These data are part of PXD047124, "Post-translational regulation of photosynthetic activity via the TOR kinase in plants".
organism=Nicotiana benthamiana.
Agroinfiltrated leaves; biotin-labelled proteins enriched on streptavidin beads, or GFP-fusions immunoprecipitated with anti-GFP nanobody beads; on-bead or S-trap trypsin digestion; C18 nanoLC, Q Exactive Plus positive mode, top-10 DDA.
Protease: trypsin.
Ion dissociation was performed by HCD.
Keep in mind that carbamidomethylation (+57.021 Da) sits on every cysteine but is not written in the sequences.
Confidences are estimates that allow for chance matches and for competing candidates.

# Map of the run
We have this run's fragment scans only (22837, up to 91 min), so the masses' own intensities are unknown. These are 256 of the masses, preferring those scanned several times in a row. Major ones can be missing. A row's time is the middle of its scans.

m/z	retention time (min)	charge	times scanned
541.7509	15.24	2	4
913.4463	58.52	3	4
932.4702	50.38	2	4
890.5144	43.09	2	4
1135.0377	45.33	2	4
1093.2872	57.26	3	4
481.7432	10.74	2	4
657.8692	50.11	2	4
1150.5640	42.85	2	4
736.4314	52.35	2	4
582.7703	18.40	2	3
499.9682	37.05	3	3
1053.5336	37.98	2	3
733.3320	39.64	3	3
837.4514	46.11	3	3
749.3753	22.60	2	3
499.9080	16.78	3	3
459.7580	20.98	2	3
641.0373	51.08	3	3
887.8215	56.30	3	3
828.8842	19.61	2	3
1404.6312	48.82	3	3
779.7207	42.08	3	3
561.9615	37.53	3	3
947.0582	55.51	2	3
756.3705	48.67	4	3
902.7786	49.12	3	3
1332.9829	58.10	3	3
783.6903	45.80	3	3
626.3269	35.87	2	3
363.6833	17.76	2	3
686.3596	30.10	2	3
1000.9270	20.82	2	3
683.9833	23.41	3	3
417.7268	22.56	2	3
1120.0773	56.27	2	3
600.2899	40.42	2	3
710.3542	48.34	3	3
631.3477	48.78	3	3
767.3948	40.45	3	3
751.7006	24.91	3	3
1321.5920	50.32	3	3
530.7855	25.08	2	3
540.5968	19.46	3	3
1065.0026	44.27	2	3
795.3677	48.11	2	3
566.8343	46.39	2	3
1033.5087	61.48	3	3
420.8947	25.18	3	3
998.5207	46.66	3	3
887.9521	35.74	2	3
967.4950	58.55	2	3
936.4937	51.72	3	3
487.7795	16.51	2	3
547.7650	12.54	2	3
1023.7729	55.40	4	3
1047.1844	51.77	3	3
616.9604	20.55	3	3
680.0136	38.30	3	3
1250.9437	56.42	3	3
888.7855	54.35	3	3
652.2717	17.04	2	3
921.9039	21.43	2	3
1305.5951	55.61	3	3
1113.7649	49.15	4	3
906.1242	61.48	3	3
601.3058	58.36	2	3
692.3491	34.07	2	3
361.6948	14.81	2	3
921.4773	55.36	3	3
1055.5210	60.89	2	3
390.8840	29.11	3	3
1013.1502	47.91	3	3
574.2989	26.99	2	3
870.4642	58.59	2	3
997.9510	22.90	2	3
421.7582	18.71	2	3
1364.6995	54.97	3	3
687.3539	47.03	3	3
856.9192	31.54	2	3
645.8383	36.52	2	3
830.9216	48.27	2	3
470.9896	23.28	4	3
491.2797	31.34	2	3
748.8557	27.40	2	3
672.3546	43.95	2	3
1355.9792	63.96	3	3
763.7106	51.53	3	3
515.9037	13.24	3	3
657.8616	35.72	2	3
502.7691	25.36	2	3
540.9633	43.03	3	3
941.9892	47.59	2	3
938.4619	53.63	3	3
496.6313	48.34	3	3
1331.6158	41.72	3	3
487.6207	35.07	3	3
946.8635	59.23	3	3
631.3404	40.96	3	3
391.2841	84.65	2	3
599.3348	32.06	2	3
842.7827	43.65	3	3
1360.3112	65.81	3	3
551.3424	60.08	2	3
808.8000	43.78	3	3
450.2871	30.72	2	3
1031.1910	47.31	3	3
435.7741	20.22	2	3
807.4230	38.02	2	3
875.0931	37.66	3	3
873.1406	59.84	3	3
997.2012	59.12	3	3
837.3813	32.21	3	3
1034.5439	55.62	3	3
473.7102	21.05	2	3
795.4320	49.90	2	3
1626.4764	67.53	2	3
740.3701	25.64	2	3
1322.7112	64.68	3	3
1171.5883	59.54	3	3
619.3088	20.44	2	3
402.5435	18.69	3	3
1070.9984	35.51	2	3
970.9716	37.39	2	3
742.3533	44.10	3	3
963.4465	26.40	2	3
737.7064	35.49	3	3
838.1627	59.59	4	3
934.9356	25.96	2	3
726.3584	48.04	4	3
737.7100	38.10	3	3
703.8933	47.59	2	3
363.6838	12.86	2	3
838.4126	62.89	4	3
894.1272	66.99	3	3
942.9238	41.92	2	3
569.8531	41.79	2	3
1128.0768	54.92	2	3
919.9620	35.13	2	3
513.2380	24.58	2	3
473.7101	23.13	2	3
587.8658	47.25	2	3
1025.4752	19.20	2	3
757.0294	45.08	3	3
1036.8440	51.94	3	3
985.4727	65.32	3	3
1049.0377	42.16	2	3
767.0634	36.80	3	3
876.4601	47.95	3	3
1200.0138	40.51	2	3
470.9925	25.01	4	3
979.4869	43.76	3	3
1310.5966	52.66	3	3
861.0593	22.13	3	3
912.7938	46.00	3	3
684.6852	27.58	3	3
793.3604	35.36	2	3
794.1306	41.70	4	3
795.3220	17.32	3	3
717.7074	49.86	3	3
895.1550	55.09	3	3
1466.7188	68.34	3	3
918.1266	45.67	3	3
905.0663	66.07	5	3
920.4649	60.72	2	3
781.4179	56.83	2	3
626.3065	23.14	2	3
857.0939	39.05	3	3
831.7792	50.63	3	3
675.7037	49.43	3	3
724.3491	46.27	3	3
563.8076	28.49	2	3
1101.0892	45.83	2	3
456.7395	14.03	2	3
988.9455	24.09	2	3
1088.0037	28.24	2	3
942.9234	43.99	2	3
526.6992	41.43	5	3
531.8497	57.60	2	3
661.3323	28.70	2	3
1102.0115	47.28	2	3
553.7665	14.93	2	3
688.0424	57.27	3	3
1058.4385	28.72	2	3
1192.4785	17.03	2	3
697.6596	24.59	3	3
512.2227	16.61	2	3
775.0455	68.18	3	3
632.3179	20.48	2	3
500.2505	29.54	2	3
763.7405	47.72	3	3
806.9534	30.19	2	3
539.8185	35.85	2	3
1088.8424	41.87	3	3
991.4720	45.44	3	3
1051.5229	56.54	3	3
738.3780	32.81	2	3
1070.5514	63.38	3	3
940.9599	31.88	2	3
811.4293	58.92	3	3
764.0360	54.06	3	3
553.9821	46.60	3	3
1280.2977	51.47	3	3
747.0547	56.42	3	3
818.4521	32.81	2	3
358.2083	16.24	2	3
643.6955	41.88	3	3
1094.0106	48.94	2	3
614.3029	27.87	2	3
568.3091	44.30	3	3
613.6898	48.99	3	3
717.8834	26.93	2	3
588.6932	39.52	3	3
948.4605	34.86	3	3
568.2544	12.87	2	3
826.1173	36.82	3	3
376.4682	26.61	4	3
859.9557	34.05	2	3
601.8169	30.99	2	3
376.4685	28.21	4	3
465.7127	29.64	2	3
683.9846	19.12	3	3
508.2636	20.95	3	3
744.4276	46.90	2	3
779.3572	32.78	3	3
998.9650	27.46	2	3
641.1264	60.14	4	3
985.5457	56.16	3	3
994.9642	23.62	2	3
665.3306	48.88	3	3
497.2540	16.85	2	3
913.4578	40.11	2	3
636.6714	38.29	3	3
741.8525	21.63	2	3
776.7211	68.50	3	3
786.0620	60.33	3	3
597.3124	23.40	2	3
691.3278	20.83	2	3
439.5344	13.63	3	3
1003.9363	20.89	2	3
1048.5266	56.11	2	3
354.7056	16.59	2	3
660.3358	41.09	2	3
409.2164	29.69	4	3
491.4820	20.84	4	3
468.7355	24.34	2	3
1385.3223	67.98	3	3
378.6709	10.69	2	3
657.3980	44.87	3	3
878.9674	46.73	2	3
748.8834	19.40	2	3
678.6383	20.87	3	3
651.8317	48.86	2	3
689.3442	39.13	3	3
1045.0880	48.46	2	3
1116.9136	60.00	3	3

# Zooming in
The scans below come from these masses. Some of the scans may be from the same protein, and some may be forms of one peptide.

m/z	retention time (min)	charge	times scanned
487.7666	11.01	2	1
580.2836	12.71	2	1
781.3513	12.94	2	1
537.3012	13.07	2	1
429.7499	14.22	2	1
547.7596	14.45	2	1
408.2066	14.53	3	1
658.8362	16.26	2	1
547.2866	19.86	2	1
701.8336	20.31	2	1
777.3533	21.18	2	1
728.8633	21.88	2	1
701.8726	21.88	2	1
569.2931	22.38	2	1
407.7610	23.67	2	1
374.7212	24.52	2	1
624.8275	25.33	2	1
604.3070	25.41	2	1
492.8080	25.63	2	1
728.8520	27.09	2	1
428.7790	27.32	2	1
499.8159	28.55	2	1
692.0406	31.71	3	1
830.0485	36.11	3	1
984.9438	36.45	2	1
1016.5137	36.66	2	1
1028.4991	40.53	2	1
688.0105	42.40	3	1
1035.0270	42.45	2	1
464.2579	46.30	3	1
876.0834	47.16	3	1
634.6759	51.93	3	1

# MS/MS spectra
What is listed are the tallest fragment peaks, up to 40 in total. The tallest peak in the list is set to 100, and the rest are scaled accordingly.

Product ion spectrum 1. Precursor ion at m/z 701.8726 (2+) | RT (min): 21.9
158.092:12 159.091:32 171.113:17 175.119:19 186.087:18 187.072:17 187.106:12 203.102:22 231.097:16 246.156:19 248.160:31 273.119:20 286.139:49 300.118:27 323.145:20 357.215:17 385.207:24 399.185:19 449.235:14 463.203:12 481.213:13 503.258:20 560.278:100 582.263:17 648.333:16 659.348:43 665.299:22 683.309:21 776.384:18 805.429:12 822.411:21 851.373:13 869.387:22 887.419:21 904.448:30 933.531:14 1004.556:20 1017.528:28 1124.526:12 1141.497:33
Candidate: GLDVIQQAQSGTGK via the M+1 peak
Chance of being right: 90%
From: Eukaryotic initiation factor 4A-11 (Q40465, Nicotiana tabacum)
Peak identities: 171.113: b2; 187.106: y2-NH3; 273.119: internal QSG; 286.139: b3; 357.215: a4; 385.207: b4; 449.235: y5; 648.333: y7; 776.384: y8; 887.419: y9-NH3; 904.448: y9; 1017.528: y10

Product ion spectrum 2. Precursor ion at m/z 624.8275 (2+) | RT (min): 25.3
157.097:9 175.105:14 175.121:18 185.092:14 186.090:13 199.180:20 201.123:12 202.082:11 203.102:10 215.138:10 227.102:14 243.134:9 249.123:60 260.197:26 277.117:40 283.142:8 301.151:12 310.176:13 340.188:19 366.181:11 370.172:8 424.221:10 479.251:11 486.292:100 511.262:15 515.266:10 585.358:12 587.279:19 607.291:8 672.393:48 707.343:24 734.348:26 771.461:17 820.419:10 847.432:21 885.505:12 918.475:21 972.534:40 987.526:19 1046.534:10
Candidate: FESNVSVPEIK
Chance of being right: 99%
From: 2-methylene-furan-3-one reductase (LOC107761424, A0A1S3X5Z4, Nicotiana tabacum)
Peak identities: 202.082: internal SN; 215.138: internal EI-CO; 227.102: internal PE; 243.134: internal EI; 249.123: a2; 260.197: y2; 277.117: b2; 283.142: internal SNV-H2O; 301.151: internal SNV; 340.188: internal PEI; 486.292: y4; 585.358: y5; 672.393: y6; 771.461: y7; 885.505: y8; 972.534: y9

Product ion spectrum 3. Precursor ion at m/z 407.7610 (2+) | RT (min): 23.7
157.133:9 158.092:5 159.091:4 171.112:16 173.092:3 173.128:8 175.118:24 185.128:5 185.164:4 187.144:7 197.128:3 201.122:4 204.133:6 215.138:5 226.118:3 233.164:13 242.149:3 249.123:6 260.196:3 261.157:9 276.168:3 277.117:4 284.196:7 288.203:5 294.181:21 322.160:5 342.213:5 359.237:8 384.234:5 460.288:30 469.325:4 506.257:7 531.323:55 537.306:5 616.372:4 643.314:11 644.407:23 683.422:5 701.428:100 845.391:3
Candidate: IGLATALR
Chance of being right: 99%
From: Acyl-coenzyme A oxidase (LOC104232031, A0A1U7X921, Nicotiana sylvestris)
Peak identities: 157.133: internal LA-CO; 158.092: y1-NH3; 171.112: b2; 173.092: internal AT; 175.118: y1; 185.128: internal LA; 242.149: internal GLA; 284.196: b3; 288.203: y2; 342.213: y3-NH3; 359.237: y3; 460.288: y4; 531.323: y5; 644.407: y6; 683.422: y7-H2O; 701.428: y7

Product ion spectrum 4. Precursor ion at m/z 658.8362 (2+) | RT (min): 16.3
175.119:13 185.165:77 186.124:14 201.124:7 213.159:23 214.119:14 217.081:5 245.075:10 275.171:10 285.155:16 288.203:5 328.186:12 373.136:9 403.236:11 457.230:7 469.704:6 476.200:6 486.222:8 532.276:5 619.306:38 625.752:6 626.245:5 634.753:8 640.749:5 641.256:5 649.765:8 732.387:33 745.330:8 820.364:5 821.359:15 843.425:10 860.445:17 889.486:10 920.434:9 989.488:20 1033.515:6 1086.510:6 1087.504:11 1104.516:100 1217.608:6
Candidate: VIDEQLSEQGAK
Chance of being right: 99%
From: NADPH--cytochrome P450 reductase (LOC104234621, A0A1U7X310, Nicotiana sylvestris)
Peak identities: 185.165: a2; 201.124: y2-NH3; 213.159: b2; 217.081: internal SE; 245.075: internal DE; 275.171: y3; 328.186: b3; 373.136: internal DEQ; 403.236: y4; 457.230: b4; 486.222: internal IDEQ; 532.276: y5; 619.306: y6; 732.387: y7; 843.425: y8-NH3; 860.445: y8; 989.488: y9; 1086.510: y10-H2O; 1087.504: y10-NH3; 1104.516: y10; 1217.608: y11

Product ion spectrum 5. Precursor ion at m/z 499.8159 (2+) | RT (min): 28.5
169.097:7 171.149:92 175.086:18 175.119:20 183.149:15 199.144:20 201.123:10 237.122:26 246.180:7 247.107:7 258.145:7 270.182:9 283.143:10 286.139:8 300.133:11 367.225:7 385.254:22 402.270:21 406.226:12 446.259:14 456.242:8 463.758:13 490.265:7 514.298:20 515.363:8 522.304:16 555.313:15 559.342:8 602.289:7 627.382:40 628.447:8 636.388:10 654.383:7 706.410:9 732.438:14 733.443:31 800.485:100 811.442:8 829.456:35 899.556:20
Candidate: VVGDLIGVVK
Chance of being right: 99%
From: Adenylosuccinate synthetase, chloroplastic (LOC104233451, A0A1U7XDW7, Nicotiana sylvestris)
Peak identities: 171.149: a2; 199.144: b2; 246.180: y2; 270.182: internal IGV; 286.139: internal GDL; 402.270: y4; 628.447: y6; 654.383: b7; 800.485: y8; 899.556: y9

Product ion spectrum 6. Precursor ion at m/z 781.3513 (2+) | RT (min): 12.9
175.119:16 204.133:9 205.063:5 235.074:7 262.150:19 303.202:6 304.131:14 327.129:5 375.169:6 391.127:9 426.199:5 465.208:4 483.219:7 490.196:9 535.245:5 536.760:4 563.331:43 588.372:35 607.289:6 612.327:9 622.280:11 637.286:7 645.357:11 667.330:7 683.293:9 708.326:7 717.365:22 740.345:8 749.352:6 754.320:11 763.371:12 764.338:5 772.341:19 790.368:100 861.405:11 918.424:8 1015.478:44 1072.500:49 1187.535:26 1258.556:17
Candidate: VGM[Oxidation]ADGPGAPASGTDSR
Chance of being right: 99%
From: Ribonuclease (LOC104225617, A0A1U7WAW0, Nicotiana sylvestris)
Peak identities: 175.119: y1; 205.063: internal GM[Oxidation]; 262.150: y2; 304.131: b3; 327.129: internal DGPG; 375.169: b4; 391.127: internal GM[Oxidation]AD; 426.199: b5-CH4SO; 483.219: b6-CH4SO; 490.196: b5; 535.245: y5; 536.760: y12 2+; 622.280: y6; 708.326: b9-CH4SO; 749.352: parent-CH4SO 2+; 754.320: b9-H2O; 790.368: y8; 861.405: y9; 918.424: y10; 1015.478: y11; 1072.500: y12; 1187.535: y13; 1258.556: y14

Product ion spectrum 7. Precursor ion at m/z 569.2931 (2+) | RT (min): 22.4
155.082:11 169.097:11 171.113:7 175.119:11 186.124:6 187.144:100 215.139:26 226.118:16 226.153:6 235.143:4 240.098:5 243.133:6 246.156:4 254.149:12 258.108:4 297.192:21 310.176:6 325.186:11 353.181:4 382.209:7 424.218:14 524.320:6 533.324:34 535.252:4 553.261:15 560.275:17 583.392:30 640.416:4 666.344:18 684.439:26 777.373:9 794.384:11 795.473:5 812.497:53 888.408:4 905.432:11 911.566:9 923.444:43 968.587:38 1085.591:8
Candidate: TLEQLENYK
Chance of being right: 99%
From: ATP synthase subunit b, chloroplastic (atpF, Q3C1H3, Nicotiana sylvestris)
Peak identities: 187.144: a2; 215.139: b2; 310.176: y2; 424.218: y3; 535.252: y4-H2O; 553.261: y4; 666.344: y5; 777.373: y6-NH3; 905.432: y7-H2O; 923.444: y7
Apparently also in the isolation window: APGVQTPVIVR [z=2] - 169.097: b2; 175.119: y1; 226.118: b3; 325.186: b4; 583.392: y5; 684.439: y6; 812.497: y7; 911.566: y8; 968.587: y9

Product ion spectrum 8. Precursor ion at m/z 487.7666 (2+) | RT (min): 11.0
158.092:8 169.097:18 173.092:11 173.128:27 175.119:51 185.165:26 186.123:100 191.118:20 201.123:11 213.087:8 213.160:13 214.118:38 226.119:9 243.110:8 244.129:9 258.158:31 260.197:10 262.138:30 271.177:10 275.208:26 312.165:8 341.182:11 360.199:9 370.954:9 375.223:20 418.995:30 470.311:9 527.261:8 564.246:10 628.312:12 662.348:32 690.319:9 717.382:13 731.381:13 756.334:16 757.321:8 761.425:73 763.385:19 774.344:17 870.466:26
Candidate: NVVNQTTAK
Chance of being right: 90%
From: Brefeldin A-inhibited guanine nucleotide-exchange protein 2-like (LOC104245214, A0A1U7YIL0, Nicotiana sylvestris)
Peak identities: 186.123: a2; 201.123: y2-NH3; 214.118: b2; 662.348: y6; 761.425: y7

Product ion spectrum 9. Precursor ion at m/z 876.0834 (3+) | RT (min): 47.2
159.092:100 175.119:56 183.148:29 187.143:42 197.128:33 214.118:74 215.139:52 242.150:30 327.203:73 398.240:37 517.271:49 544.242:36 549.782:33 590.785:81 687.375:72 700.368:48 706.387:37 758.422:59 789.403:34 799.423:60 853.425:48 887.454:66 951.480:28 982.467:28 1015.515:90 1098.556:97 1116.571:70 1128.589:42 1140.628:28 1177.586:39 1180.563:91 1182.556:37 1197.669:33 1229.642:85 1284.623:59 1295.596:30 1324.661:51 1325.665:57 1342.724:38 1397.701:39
Candidate: ELDGFQVELQATDPTEM[Oxidation]GLDVFR
Chance of being right: 90%
From: Actin-depolymerizing factor 2 (LOC104244625, A0A1U7Y2M7, Nicotiana sylvestris)
Peak identities: 175.119: y1; 215.139: a2; 544.242: b5-H2O; 590.785: y10 2+; 706.387: y6; 853.425: y7; 982.467: y8; 1116.571: y10-CH4SO; 1180.563: y10; 1295.596: y11

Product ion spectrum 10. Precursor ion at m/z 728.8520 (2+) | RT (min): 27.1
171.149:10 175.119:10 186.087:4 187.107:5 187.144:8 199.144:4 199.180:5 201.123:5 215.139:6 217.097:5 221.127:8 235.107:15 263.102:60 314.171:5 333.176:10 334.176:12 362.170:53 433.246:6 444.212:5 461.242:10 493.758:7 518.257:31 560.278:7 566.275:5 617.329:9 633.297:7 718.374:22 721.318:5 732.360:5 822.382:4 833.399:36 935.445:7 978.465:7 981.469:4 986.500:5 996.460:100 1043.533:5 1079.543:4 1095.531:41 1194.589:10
Candidate: FDVVYDTVGQGEK
Chance of being right: 99%
From: 2-methylene-furan-3-one reductase (LOC107761424, A0A1S3X5Z4, Nicotiana tabacum)
Peak identities: 171.149: internal VV-CO; 186.087: internal GQ; 199.144: internal VV; 201.123: internal TV; 235.107: a2; 263.102: b2; 314.171: internal DVV; 333.176: y3; 334.176: a3; 362.170: b3; 433.246: a4; 444.212: y4-NH3; 461.242: b4; 518.257: y5; 617.329: y6; 718.374: y7; 721.318: b6-H2O; 833.399: y8; 978.465: b9-H2O; 996.460: b9; 1095.531: y10; 1194.589: y11

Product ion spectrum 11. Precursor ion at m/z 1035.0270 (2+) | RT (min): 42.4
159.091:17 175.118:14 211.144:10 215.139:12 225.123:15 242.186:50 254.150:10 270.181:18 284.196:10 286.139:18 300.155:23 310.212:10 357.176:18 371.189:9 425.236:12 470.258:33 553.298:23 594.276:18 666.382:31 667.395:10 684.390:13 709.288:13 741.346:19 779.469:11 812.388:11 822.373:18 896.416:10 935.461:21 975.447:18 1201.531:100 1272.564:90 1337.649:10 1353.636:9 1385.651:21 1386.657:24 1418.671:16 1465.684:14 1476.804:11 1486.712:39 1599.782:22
Candidate: GEVALLTIAPEYAFGSSESK
Chance of being right: 99%
From: peptidylprolyl isomerase (LOC104248557, A0A1U7YWK1, Nicotiana sylvestris)
Peak identities: 215.139: internal LT; 284.196: internal VAL; 286.139: b3; 300.155: internal EVA; 357.176: b4; 470.258: b5; 594.276: y6; 666.382: b7-H2O; 684.390: b7; 741.346: y7; 779.469: b8-H2O; 812.388: y8; 975.447: y9; 1201.531: y11; 1272.564: y12; 1385.651: y13; 1386.657: y13 iso1; 1486.712: y14; 1599.782: y15

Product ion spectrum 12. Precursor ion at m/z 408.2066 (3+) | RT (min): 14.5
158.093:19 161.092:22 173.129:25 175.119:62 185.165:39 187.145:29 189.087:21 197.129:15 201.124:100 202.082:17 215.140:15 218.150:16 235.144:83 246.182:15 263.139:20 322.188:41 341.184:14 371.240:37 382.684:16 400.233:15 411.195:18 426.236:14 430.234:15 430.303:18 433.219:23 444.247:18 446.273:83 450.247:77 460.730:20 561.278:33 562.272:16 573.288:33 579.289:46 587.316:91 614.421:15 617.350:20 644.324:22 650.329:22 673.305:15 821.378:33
Candidate: KVESEAEQFR
Chance of being right: 99%
From: ATP synthase subunit b, chloroplastic (atpF, Q3C1H3, Nicotiana sylvestris)
Peak identities: 158.093: y1-NH3; 175.119: y1; 322.188: y2; 426.236: b4-H2O; 433.219: y3-NH3; 444.247: b4; 450.247: y3; 561.278: y4-H2O; 573.288: b5; 579.289: y4; 644.324: b6; 650.329: y5

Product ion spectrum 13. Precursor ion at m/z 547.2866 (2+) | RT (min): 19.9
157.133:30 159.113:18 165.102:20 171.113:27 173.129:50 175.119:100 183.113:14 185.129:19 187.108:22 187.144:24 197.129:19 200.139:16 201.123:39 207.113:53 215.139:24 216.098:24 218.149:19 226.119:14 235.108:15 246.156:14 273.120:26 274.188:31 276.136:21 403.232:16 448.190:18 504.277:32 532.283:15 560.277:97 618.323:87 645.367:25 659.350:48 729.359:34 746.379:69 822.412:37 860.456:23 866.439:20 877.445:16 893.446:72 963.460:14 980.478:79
Candidate: ISFQNTEVR
Chance of being right: 50%
Other contenders: LSFQNTEVR [50%]
From: phospholipid:diacylglycerol acyltransferase (LOC104240673, A0A1U7Y4X4, Nicotiana sylvestris)
Peak identities, taking the likeliest candidate: 173.129: a2; 175.119: y1; 183.113: b2-H2O; 201.123: b2; 207.113: internal SF-CO; 216.098: internal NT; 235.108: internal SF; 274.188: y2; 276.136: internal FQ; 403.232: y3; 504.277: y4; 618.323: y5; 729.359: y6-NH3; 746.379: y6; 893.446: y7; 963.460: y8-NH3; 980.478: y8

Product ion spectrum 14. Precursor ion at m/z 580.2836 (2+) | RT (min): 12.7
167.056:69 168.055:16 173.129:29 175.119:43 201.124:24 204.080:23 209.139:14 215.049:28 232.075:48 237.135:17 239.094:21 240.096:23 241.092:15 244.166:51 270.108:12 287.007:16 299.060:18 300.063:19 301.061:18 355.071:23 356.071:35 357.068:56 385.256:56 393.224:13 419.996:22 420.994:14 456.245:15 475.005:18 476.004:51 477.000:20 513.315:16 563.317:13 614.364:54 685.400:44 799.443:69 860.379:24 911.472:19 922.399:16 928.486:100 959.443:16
Candidate: ACENATQPLR
Chance of being right: 90%
From: a variant or close relative of Formate--tetrahydrofolate ligase (LOC107830687, A0A1S4DK81, Nicotiana tabacum)
Peak identities: 175.119: y1; 204.080: a2; 232.075: b2; 385.256: y3; 513.315: y4; 614.364: y5; 685.400: y6; 799.443: y7; 928.486: y8

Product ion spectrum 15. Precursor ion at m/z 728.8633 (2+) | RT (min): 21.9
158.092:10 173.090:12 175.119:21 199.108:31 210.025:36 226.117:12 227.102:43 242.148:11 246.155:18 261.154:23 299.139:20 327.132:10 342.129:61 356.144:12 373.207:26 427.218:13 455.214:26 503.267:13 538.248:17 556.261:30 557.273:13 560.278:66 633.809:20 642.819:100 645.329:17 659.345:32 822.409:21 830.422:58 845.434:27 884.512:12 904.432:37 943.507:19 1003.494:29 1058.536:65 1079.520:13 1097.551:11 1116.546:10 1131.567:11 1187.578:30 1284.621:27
Candidate: TAPEDLTPEEINK
Chance of being right: 99%
From: Formate--tetrahydrofolate ligase (LOC107830687, A0A1S4DK81, Nicotiana tabacum)
Peak identities: 173.090: b2; 242.148: a3; 261.154: y2; 342.129: internal PED; 356.144: internal PEE; 427.218: internal DLTP; 455.214: internal PEDL; 556.261: internal PEDLT; 633.809: y11-H2O 2+; 642.819: y11 2+; 830.422: y7; 943.507: y8; 1058.536: y9; 1187.578: y10; 1284.621: y11

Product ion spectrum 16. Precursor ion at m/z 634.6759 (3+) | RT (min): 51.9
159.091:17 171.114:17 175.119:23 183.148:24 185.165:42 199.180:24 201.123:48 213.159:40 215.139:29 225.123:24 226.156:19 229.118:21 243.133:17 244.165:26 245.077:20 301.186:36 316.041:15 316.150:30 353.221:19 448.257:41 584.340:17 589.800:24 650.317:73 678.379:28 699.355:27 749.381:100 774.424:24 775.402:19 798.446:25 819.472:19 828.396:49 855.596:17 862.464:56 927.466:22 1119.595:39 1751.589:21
Candidate: VLDELEEVLLVSDFGPK
Chance of being right: 99%
From: Cell division protein FtsY homolog, chloroplastic (LOC104212799, A0A1U7V239, Nicotiana sylvestris)
Peak identities: 185.165: a2; 201.123: internal LD-CO; 213.159: b2; 215.139: internal EL-CO; 225.123: internal EL-H2O; 226.156: y2-H2O; 229.118: internal LD; 243.133: internal EL; 244.165: y2; 245.077: internal DE; 301.186: y3; 448.257: y4; 650.317: y6; 699.355: b6; 749.381: y7; 828.396: b7; 862.464: y8; 927.466: b8

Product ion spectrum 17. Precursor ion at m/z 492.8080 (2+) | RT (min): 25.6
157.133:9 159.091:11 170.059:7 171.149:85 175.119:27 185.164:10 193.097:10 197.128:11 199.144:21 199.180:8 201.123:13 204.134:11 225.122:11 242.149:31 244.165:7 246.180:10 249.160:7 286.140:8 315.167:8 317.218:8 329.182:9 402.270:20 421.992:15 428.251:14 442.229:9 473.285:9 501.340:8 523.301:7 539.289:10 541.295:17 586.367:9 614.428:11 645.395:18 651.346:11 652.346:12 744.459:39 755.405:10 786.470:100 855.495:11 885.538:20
Candidate: VVGDLVGVVK
Chance of being right: 99%
From: a variant or close relative of Adenylosuccinate synthetase, chloroplastic (LOC104233451, A0A1U7XDW7, Nicotiana sylvestris)
Peak identities: 171.149: a2; 199.144: b2; 246.180: y2; 286.140: internal GDL; 402.270: y4; 501.340: y5; 786.470: y8; 885.538: y9

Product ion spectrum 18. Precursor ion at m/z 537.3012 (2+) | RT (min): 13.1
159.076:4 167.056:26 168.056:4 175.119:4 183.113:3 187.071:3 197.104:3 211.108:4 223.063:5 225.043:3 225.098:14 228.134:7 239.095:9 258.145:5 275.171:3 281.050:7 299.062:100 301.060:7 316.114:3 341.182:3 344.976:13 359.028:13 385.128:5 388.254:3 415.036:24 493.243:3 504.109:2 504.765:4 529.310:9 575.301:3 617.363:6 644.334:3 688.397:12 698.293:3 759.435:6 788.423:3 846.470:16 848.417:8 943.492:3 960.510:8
Candidate: INSAATQLQK
Chance of being right: 99%
From: GDSL esterase/lipase APG (LOC104212426, A0A1U7V4T1, Nicotiana sylvestris)
Peak identities: 211.108: b2-NH3; 228.134: b2; 258.145: y2-NH3; 275.171: y2; 388.254: y3; 617.363: y5; 688.397: y6; 759.435: y7; 846.470: y8; 943.492: y9-NH3; 960.510: y9

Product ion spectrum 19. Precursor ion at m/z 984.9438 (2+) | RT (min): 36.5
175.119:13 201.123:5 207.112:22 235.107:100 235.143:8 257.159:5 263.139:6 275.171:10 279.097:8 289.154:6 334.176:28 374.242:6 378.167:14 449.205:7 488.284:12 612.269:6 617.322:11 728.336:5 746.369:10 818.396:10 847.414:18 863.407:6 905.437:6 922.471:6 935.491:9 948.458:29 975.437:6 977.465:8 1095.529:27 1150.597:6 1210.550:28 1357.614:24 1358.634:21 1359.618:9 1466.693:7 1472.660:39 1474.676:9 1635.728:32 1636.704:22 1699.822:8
Candidate: YAVYDFDFTTEENVQK
Chance of being right: 99%
From: Actin-depolymerizing factor 2 (LOC104244625, A0A1U7Y2M7, Nicotiana sylvestris)
Peak identities: 207.112: a2; 235.107: b2; 235.143: internal VY-CO; 257.159: y2-H2O; 263.139: internal VY; 275.171: y2; 279.097: internal YD; 334.176: b3; 374.242: y3; 378.167: internal VYD; 449.205: internal AVYD; 488.284: y4; 612.269: b5; 617.322: y5; 746.369: y6; 847.414: y7; 948.458: y8; 1095.529: y9; 1210.550: y10; 1357.614: y11; 1472.660: y12; 1635.728: y13

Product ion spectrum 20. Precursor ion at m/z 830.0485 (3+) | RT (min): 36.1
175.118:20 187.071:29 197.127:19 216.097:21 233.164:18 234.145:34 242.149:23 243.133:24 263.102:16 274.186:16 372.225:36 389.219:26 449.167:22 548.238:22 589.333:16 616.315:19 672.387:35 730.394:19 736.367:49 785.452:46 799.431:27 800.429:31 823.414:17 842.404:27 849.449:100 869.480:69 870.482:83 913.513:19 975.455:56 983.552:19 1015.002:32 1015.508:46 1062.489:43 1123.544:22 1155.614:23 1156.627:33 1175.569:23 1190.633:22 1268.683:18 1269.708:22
Candidate: GEFDVQSTFEGDNNVLM[Oxidation]QQVSK
Chance of being right: 90%
From: Acyl-coenzyme A oxidase (LOC104232031, A0A1U7X921, Nicotiana sylvestris)
Peak identities: 187.071: b2; 234.145: y2; 449.167: b4; 548.238: b5; 589.333: y5; 736.367: y6; 785.452: y7-CH4SO; 849.449: y7

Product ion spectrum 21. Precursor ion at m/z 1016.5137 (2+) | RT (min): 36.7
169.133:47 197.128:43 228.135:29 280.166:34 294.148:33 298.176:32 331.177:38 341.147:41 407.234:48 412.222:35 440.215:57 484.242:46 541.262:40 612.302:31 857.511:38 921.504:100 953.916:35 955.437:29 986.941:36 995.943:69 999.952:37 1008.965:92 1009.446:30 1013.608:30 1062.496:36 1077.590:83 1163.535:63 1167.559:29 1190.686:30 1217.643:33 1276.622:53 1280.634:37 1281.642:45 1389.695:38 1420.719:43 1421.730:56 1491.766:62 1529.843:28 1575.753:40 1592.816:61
Candidate: AGDPVTADDLGVGGALTVLM[Dioxidation]K
Chance of being right: 35%
From: Formate--tetrahydrofolate ligase (LOC107830687, A0A1S4DK81, Nicotiana tabacum), if the peptide is right
Peak identities: 280.166: internal PVT-H2O; 298.176: internal PVT; 341.147: b4; 412.222: a5; 440.215: b5; 484.242: internal PVTAD; 541.262: b6; 612.302: b7; 921.504: y9; 955.437: b10; 1077.590: y11; 1190.686: y12; 1420.719: y14; 1421.730: y14 iso1; 1491.766: y15; 1592.816: y16

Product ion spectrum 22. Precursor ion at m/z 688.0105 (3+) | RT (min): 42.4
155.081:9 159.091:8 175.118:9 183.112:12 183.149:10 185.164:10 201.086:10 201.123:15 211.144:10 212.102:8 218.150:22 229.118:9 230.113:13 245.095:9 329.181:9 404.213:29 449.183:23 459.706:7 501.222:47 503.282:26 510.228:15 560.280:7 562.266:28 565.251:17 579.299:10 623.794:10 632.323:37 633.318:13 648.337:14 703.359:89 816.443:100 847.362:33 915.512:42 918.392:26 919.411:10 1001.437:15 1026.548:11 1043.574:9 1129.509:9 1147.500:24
Candidate: not identified

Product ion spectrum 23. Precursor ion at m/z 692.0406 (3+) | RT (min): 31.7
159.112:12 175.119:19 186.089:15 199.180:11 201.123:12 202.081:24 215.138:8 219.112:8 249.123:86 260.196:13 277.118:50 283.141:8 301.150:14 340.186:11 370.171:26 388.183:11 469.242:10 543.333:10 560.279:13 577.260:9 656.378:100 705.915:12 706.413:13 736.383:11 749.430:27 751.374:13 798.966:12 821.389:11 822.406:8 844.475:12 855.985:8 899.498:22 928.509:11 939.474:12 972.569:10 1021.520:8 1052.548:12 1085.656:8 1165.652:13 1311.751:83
Against scan 2, this peptide measures about 825.46 Da heavier. Shared peaks include that scan's b2 and y2. Moved by the same mass: that scan's y4 to 1311.751 (y11 here).
Candidate: FESNVSVPEIKEDQVLIK
Chance of being right: 99%
From: 2-methylene-furan-3-one reductase (LOC107761424, A0A1S3X5Z4, Nicotiana tabacum)
Peak identities: 202.081: internal SN; 249.123: a2; 260.196: y2; 277.118: b2; 283.141: internal SNV-H2O; 301.150: internal SNV; 340.186: internal PEI; 388.183: internal SNVS; 543.333: y9 2+; 577.260: b5; 656.378: y11 2+; 705.915: y12 2+; 706.413: y12 2+ iso1; 749.430: y13 2+; 798.966: y14 2+; 844.475: y7; 855.985: y15 2+; 899.498: y16 2+; 972.569: y8; 1085.656: y9; 1311.751: y11

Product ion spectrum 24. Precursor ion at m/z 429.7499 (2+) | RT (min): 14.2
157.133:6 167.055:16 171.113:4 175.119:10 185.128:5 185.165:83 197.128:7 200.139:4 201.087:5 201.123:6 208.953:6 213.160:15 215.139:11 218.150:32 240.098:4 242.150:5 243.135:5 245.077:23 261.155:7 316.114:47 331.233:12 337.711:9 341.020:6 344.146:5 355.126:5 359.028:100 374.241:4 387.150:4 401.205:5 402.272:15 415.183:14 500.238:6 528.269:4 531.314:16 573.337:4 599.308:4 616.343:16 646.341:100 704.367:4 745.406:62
Candidate: IVDEAIAK
Chance of being right: 99%
From: Pyruvate dehydrogenase E1 component subunit alpha (LOC104232648, A0A1U7XB99, Nicotiana sylvestris)
Peak identities: 157.133: internal AI-CO; 185.128: internal AI; 185.165: a2; 200.139: y2-H2O; 201.087: internal EA; 201.123: y2-NH3; 213.160: b2; 218.150: y2; 245.077: internal DE; 316.114: internal DEA; 331.233: y3; 344.146: internal VDE; 402.272: y4; 415.183: internal VDEA; 528.269: b5; 531.314: y5; 646.341: y6; 745.406: y7

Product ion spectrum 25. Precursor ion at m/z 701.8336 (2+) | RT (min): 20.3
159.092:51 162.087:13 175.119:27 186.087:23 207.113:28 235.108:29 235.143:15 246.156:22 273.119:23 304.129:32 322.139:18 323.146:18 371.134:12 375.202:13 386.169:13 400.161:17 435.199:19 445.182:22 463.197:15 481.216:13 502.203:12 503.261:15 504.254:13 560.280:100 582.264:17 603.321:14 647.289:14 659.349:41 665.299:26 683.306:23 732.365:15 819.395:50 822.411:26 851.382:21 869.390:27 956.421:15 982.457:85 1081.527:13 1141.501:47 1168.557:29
Candidate: YASVYSEVQNSR
Chance of being right: 99%
From: Pyrophosphate--fructose 6-phosphate 1-phosphotransferase subunit beta (LOC107780108, A0A1S3YUZ1, Nicotiana tabacum)
Peak identities: 175.119: y1; 207.113: a2; 235.108: b2; 304.129: b3-H2O; 322.139: b3; 504.254: y4; 603.321: y5; 732.365: y6; 819.395: y7; 982.457: y8; 1081.527: y9; 1168.557: y10

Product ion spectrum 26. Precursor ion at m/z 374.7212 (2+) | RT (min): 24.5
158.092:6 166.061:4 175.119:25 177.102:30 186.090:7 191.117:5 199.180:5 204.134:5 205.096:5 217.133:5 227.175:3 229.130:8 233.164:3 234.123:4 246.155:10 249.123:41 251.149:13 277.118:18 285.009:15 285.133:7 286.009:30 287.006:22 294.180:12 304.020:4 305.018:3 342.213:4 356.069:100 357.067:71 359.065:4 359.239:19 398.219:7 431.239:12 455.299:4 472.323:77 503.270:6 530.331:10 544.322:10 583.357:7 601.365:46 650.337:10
Candidate: FGLQGVK
Chance of being right: 30%
From: Cyclin-B1-2-like (LOC104222098, A0A1U7WBH6, Nicotiana sylvestris), if the peptide is right
Peak identities: 177.102: a2; 205.096: b2; 503.270: b5; 601.365: y6

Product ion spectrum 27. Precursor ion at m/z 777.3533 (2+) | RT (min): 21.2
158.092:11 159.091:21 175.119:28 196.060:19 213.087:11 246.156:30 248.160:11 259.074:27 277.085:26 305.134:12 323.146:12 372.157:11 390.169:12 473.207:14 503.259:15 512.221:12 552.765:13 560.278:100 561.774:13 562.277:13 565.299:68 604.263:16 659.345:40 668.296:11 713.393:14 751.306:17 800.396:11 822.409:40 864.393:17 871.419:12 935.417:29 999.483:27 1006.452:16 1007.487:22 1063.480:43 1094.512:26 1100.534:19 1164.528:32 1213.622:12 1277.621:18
Candidate: EM[Oxidation]LTGAALM[Oxidation]DEANR
Chance of being right: 99%
From: Glucose-6-phosphate isomerase (LOC104220853, A0A1U7W784, Nicotiana sylvestris)
Peak identities: 158.092: y1-NH3; 175.119: y1; 213.087: b2-CH4SO; 259.074: b2-H2O; 277.085: b2; 372.157: b3-H2O; 390.169: b3; 473.207: b4-H2O; 604.263: y5; 751.306: y6; 864.393: y7; 871.419: y8-CH4SO; 935.417: y8; 999.483: y10-CH4SO; 1006.452: y9; 1063.480: y10; 1100.534: y11-CH4SO; 1164.528: y11; 1213.622: y12-CH4SO; 1277.621: y12

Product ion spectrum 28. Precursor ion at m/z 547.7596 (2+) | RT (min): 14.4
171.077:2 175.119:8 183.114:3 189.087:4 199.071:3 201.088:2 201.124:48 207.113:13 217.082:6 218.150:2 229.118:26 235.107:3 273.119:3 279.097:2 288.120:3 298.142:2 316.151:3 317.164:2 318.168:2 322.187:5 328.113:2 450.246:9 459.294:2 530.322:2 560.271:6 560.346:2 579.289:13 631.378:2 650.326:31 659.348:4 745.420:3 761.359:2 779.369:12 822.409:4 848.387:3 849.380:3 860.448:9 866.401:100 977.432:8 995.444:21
Relative to scan 12, this peptide measures about 128.09 Da lighter. The peaks in common include that scan's y1, y2, y3, y4 and y5. Shifted by that mass: that scan's b4 to 316.151 (b3 here).
Candidate: VESEAEQFR
Chance of being right: 99%
From: ATP synthase subunit b, chloroplastic (atpF, Q3C1H3, Nicotiana sylvestris)
Peak identities: 175.119: y1; 189.087: internal ES-CO; 199.071: internal ES-H2O; 201.088: internal EA; 201.124: a2; 217.082: internal ES; 229.118: b2; 288.120: internal SEA; 298.142: b3-H2O; 316.151: b3; 322.187: y2; 450.246: y3; 579.289: y4; 650.326: y5; 761.359: y6-H2O; 779.369: y6; 848.387: y7-H2O; 849.380: y7-NH3; 866.401: y7; 977.432: y8-H2O; 995.444: y8

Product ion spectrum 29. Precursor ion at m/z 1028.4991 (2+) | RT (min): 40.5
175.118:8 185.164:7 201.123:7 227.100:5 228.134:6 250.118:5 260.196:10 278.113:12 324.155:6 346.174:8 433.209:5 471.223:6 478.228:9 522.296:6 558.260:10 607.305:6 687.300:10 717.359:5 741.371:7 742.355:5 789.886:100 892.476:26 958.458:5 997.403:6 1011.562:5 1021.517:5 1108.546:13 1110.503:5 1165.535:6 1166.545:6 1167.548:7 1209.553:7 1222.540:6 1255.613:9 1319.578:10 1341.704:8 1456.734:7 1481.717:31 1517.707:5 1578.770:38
Candidate: LSYNPPEFSEPSSVFDIK
Chance of being right: 99%
From: Acyl-coenzyme A oxidase (LOC104232031, A0A1U7X921, Nicotiana sylvestris)
Peak identities: 201.123: b2; 227.100: internal PE; 250.118: internal YN-CO; 260.196: y2; 278.113: internal YN; 324.155: internal PPE; 346.174: b3-H2O; 471.223: internal PPEF; 478.228: b4; 522.296: y4; 558.260: b5-NH3; 687.300: internal PPEFSE; 741.371: y13 2+; 789.886: y14 2+; 892.476: y8; 1021.517: y9; 1108.546: y10; 1255.613: y11; 1481.717: y13; 1578.770: y14

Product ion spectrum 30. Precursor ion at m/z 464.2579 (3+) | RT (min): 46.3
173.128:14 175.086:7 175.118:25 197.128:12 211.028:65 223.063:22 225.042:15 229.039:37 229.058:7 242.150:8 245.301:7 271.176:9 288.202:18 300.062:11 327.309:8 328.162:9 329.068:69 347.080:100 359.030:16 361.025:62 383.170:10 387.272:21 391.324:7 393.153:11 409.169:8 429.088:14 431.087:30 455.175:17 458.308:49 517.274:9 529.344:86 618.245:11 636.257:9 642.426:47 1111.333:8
Candidate: ELDDYLLAAVIR
Chance of being right: 99%
From: Uncharacterized protein LOC104218021 (LOC104218021, A0A1U7VP30, Nicotiana sylvestris)
Peak identities: 175.118: y1; 242.150: internal AAV; 271.176: y2-NH3; 288.202: y2; 387.272: y3; 455.175: b4-H2O; 458.308: y4; 529.344: y5; 618.245: b5-H2O; 636.257: b5; 642.426: y6

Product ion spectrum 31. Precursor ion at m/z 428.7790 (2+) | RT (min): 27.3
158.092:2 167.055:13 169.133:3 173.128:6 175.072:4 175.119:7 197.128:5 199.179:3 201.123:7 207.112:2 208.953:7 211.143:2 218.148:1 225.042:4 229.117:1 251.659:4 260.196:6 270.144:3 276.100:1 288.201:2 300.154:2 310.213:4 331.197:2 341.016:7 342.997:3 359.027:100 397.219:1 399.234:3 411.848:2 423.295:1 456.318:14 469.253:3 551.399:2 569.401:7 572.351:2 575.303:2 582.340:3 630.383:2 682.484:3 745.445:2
Candidate: SSILPVLK
Chance of being right: 90%
From: Brefeldin A-inhibited guanine nucleotide-exchange protein 2-like (LOC104245214, A0A1U7YIL0, Nicotiana sylvestris)
Peak identities: 175.072: b2; 260.196: y2; 270.144: b3-H2O; 456.318: y4; 569.401: y5; 682.484: y6

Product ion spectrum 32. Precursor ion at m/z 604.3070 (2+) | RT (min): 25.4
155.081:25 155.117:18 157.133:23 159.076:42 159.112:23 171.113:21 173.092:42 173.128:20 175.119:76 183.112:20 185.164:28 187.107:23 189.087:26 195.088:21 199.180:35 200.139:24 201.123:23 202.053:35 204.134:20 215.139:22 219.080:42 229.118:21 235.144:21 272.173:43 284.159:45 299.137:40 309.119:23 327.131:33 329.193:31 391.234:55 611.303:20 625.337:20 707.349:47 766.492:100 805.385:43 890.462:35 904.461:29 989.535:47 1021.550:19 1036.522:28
Candidate: AM[Oxidation]VELEGAPFK
Chance of being right: 90%
From: Pyrophosphate--fructose 6-phosphate 1-phosphotransferase subunit beta (LOC107780108, A0A1S3YUZ1, Nicotiana tabacum)
Peak identities: 155.081: b2-CH4SO; 219.080: b2; 391.234: y3; 890.462: y8; 989.535: y9

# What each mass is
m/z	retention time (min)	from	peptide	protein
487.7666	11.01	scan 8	NVVNQTTAK	Brefeldin A-inhibited guanine nucleotide-exchange protein 2-like (A0A1U7YIL0)
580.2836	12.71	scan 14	ACENATQPLR	a variant or close relative of Formate--tetrahydrofolate ligase (A0A1S4DK81)
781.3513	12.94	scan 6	VGM[Oxidation]ADGPGAPASGTDSR	Ribonuclease (A0A1U7WAW0)
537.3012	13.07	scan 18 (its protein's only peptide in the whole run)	INSAATQLQK	GDSL esterase/lipase APG (A0A1U7V4T1) (rests on one peptide)
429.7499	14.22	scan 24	IVDEAIAK	Pyruvate dehydrogenase E1 component subunit alpha (A0A1U7XB99)
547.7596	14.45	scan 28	VESEAEQFR	atpF
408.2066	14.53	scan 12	KVESEAEQFR	atpF
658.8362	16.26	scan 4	VIDEQLSEQGAK	NADPH--cytochrome P450 reductase (A0A1U7X310)
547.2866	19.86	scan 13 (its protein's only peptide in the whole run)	ISFQNTEVR (I or L uncertain)	phospholipid:diacylglycerol acyltransferase (A0A1U7Y4X4) (rests on one peptide)
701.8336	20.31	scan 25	YASVYSEVQNSR	Pyrophosphate--fructose 6-phosphate 1-phosphotransferase subunit beta (A0A1S3YUZ1)
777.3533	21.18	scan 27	EM[Oxidation]LTGAALM[Oxidation]DEANR	Glucose-6-phosphate isomerase (A0A1U7W784)
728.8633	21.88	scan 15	TAPEDLTPEEINK	Formate--tetrahydrofolate ligase (A0A1S4DK81)
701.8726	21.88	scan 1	GLDVIQQAQSGTGK via the M+1 peak	Eukaryotic initiation factor 4A-11 (Q40465)
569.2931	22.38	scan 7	TLEQLENYK	atpF
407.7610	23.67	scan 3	IGLATALR	Acyl-coenzyme A oxidase (A0A1U7X921)
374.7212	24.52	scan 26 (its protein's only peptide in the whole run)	FGLQGVK (only a guess)	Cyclin-B1-2-like (A0A1U7WBH6), if the peptide is right (rests on one peptide)
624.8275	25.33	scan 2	FESNVSVPEIK	2-methylene-furan-3-one reductase (A0A1S3X5Z4)
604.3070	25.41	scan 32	AM[Oxidation]VELEGAPFK	Pyrophosphate--fructose 6-phosphate 1-phosphotransferase subunit beta (A0A1S3YUZ1)
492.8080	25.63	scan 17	VVGDLVGVVK	a variant or close relative of Adenylosuccinate synthetase, chloroplastic (A0A1U7XDW7)
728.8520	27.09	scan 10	FDVVYDTVGQGEK	2-methylene-furan-3-one reductase (A0A1S3X5Z4)
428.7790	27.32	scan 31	SSILPVLK	Brefeldin A-inhibited guanine nucleotide-exchange protein 2-like (A0A1U7YIL0)
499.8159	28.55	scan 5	VVGDLIGVVK	Adenylosuccinate synthetase, chloroplastic (A0A1U7XDW7)
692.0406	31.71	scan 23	FESNVSVPEIKEDQVLIK	2-methylene-furan-3-one reductase (A0A1S3X5Z4)
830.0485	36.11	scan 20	GEFDVQSTFEGDNNVLM[Oxidation]QQVSK	Acyl-coenzyme A oxidase (A0A1U7X921)
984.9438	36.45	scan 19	YAVYDFDFTTEENVQK	Actin-depolymerizing factor 2 (A0A1U7Y2M7)
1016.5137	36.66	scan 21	AGDPVTADDLGVGGALTVLM[Dioxidation]K (only a guess)	Formate--tetrahydrofolate ligase (A0A1S4DK81), if the peptide is right
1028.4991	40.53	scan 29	LSYNPPEFSEPSSVFDIK	Acyl-coenzyme A oxidase (A0A1U7X921)
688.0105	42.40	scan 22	unassigned	-
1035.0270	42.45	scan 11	GEVALLTIAPEYAFGSSESK	peptidylprolyl isomerase (A0A1U7YWK1)
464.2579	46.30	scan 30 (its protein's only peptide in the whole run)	ELDDYLLAAVIR	Uncharacterized protein LOC104218021 (A0A1U7VP30) (rests on one peptide)
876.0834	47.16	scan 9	ELDGFQVELQATDPTEM[Oxidation]GLDVFR	Actin-depolymerizing factor 2 (A0A1U7Y2M7)
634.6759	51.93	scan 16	VLDELEEVLLVSDFGPK	Cell division protein FtsY homolog, chloroplastic (A0A1U7V239)

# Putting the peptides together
- Scans 2, 10 and 23: 3 peptides of 2-methylene-furan-3-one reductase (LOC107761424, A0A1S3X5Z4, Nicotiana tabacum). These scans cover residues 96-113 and 293-305 of its 388 residues.
- Scans 3, 20 and 29: 3 peptides of Acyl-coenzyme A oxidase (LOC104232031, A0A1U7X921, Nicotiana sylvestris). These scans cover residues 43-60, 358-365 and 468-489 of its 686 residues.
- Scans 5 and 17: 2 peptides of Adenylosuccinate synthetase, chloroplastic (LOC104233451, A0A1U7XDW7, Nicotiana sylvestris) or of its close relatives.
- Scans 7, 12 and 28: 3 peptides of ATP synthase subunit b, chloroplastic (atpF, Q3C1H3, Nicotiana sylvestris). These scans cover residues 87-96 and 117-125 of its 184 residues.
- Scans 8 and 31: 2 peptides of Brefeldin A-inhibited guanine nucleotide-exchange protein 2-like (LOC104245214, A0A1U7YIL0, Nicotiana sylvestris). These scans cover residues 188-196 and 1007-1014 of its 1780 residues.
- Scans 9 and 19: 2 peptides of Actin-depolymerizing factor 2 (LOC104244625, A0A1U7Y2M7, Nicotiana sylvestris). These scans cover residues 67-82 and 113-135 of its 143 residues.
- Scans 14 and 15: 2 peptides of Formate--tetrahydrofolate ligase (LOC107830687, A0A1S4DK81, Nicotiana tabacum) or of its close relatives. Scan 21 may belong here too.
- Scans 25 and 32: 2 peptides of Pyrophosphate--fructose 6-phosphate 1-phosphotransferase subunit beta (LOC107780108, A0A1S3YUZ1, Nicotiana tabacum). These scans cover residues 26-37 and 516-526 of its 569 residues.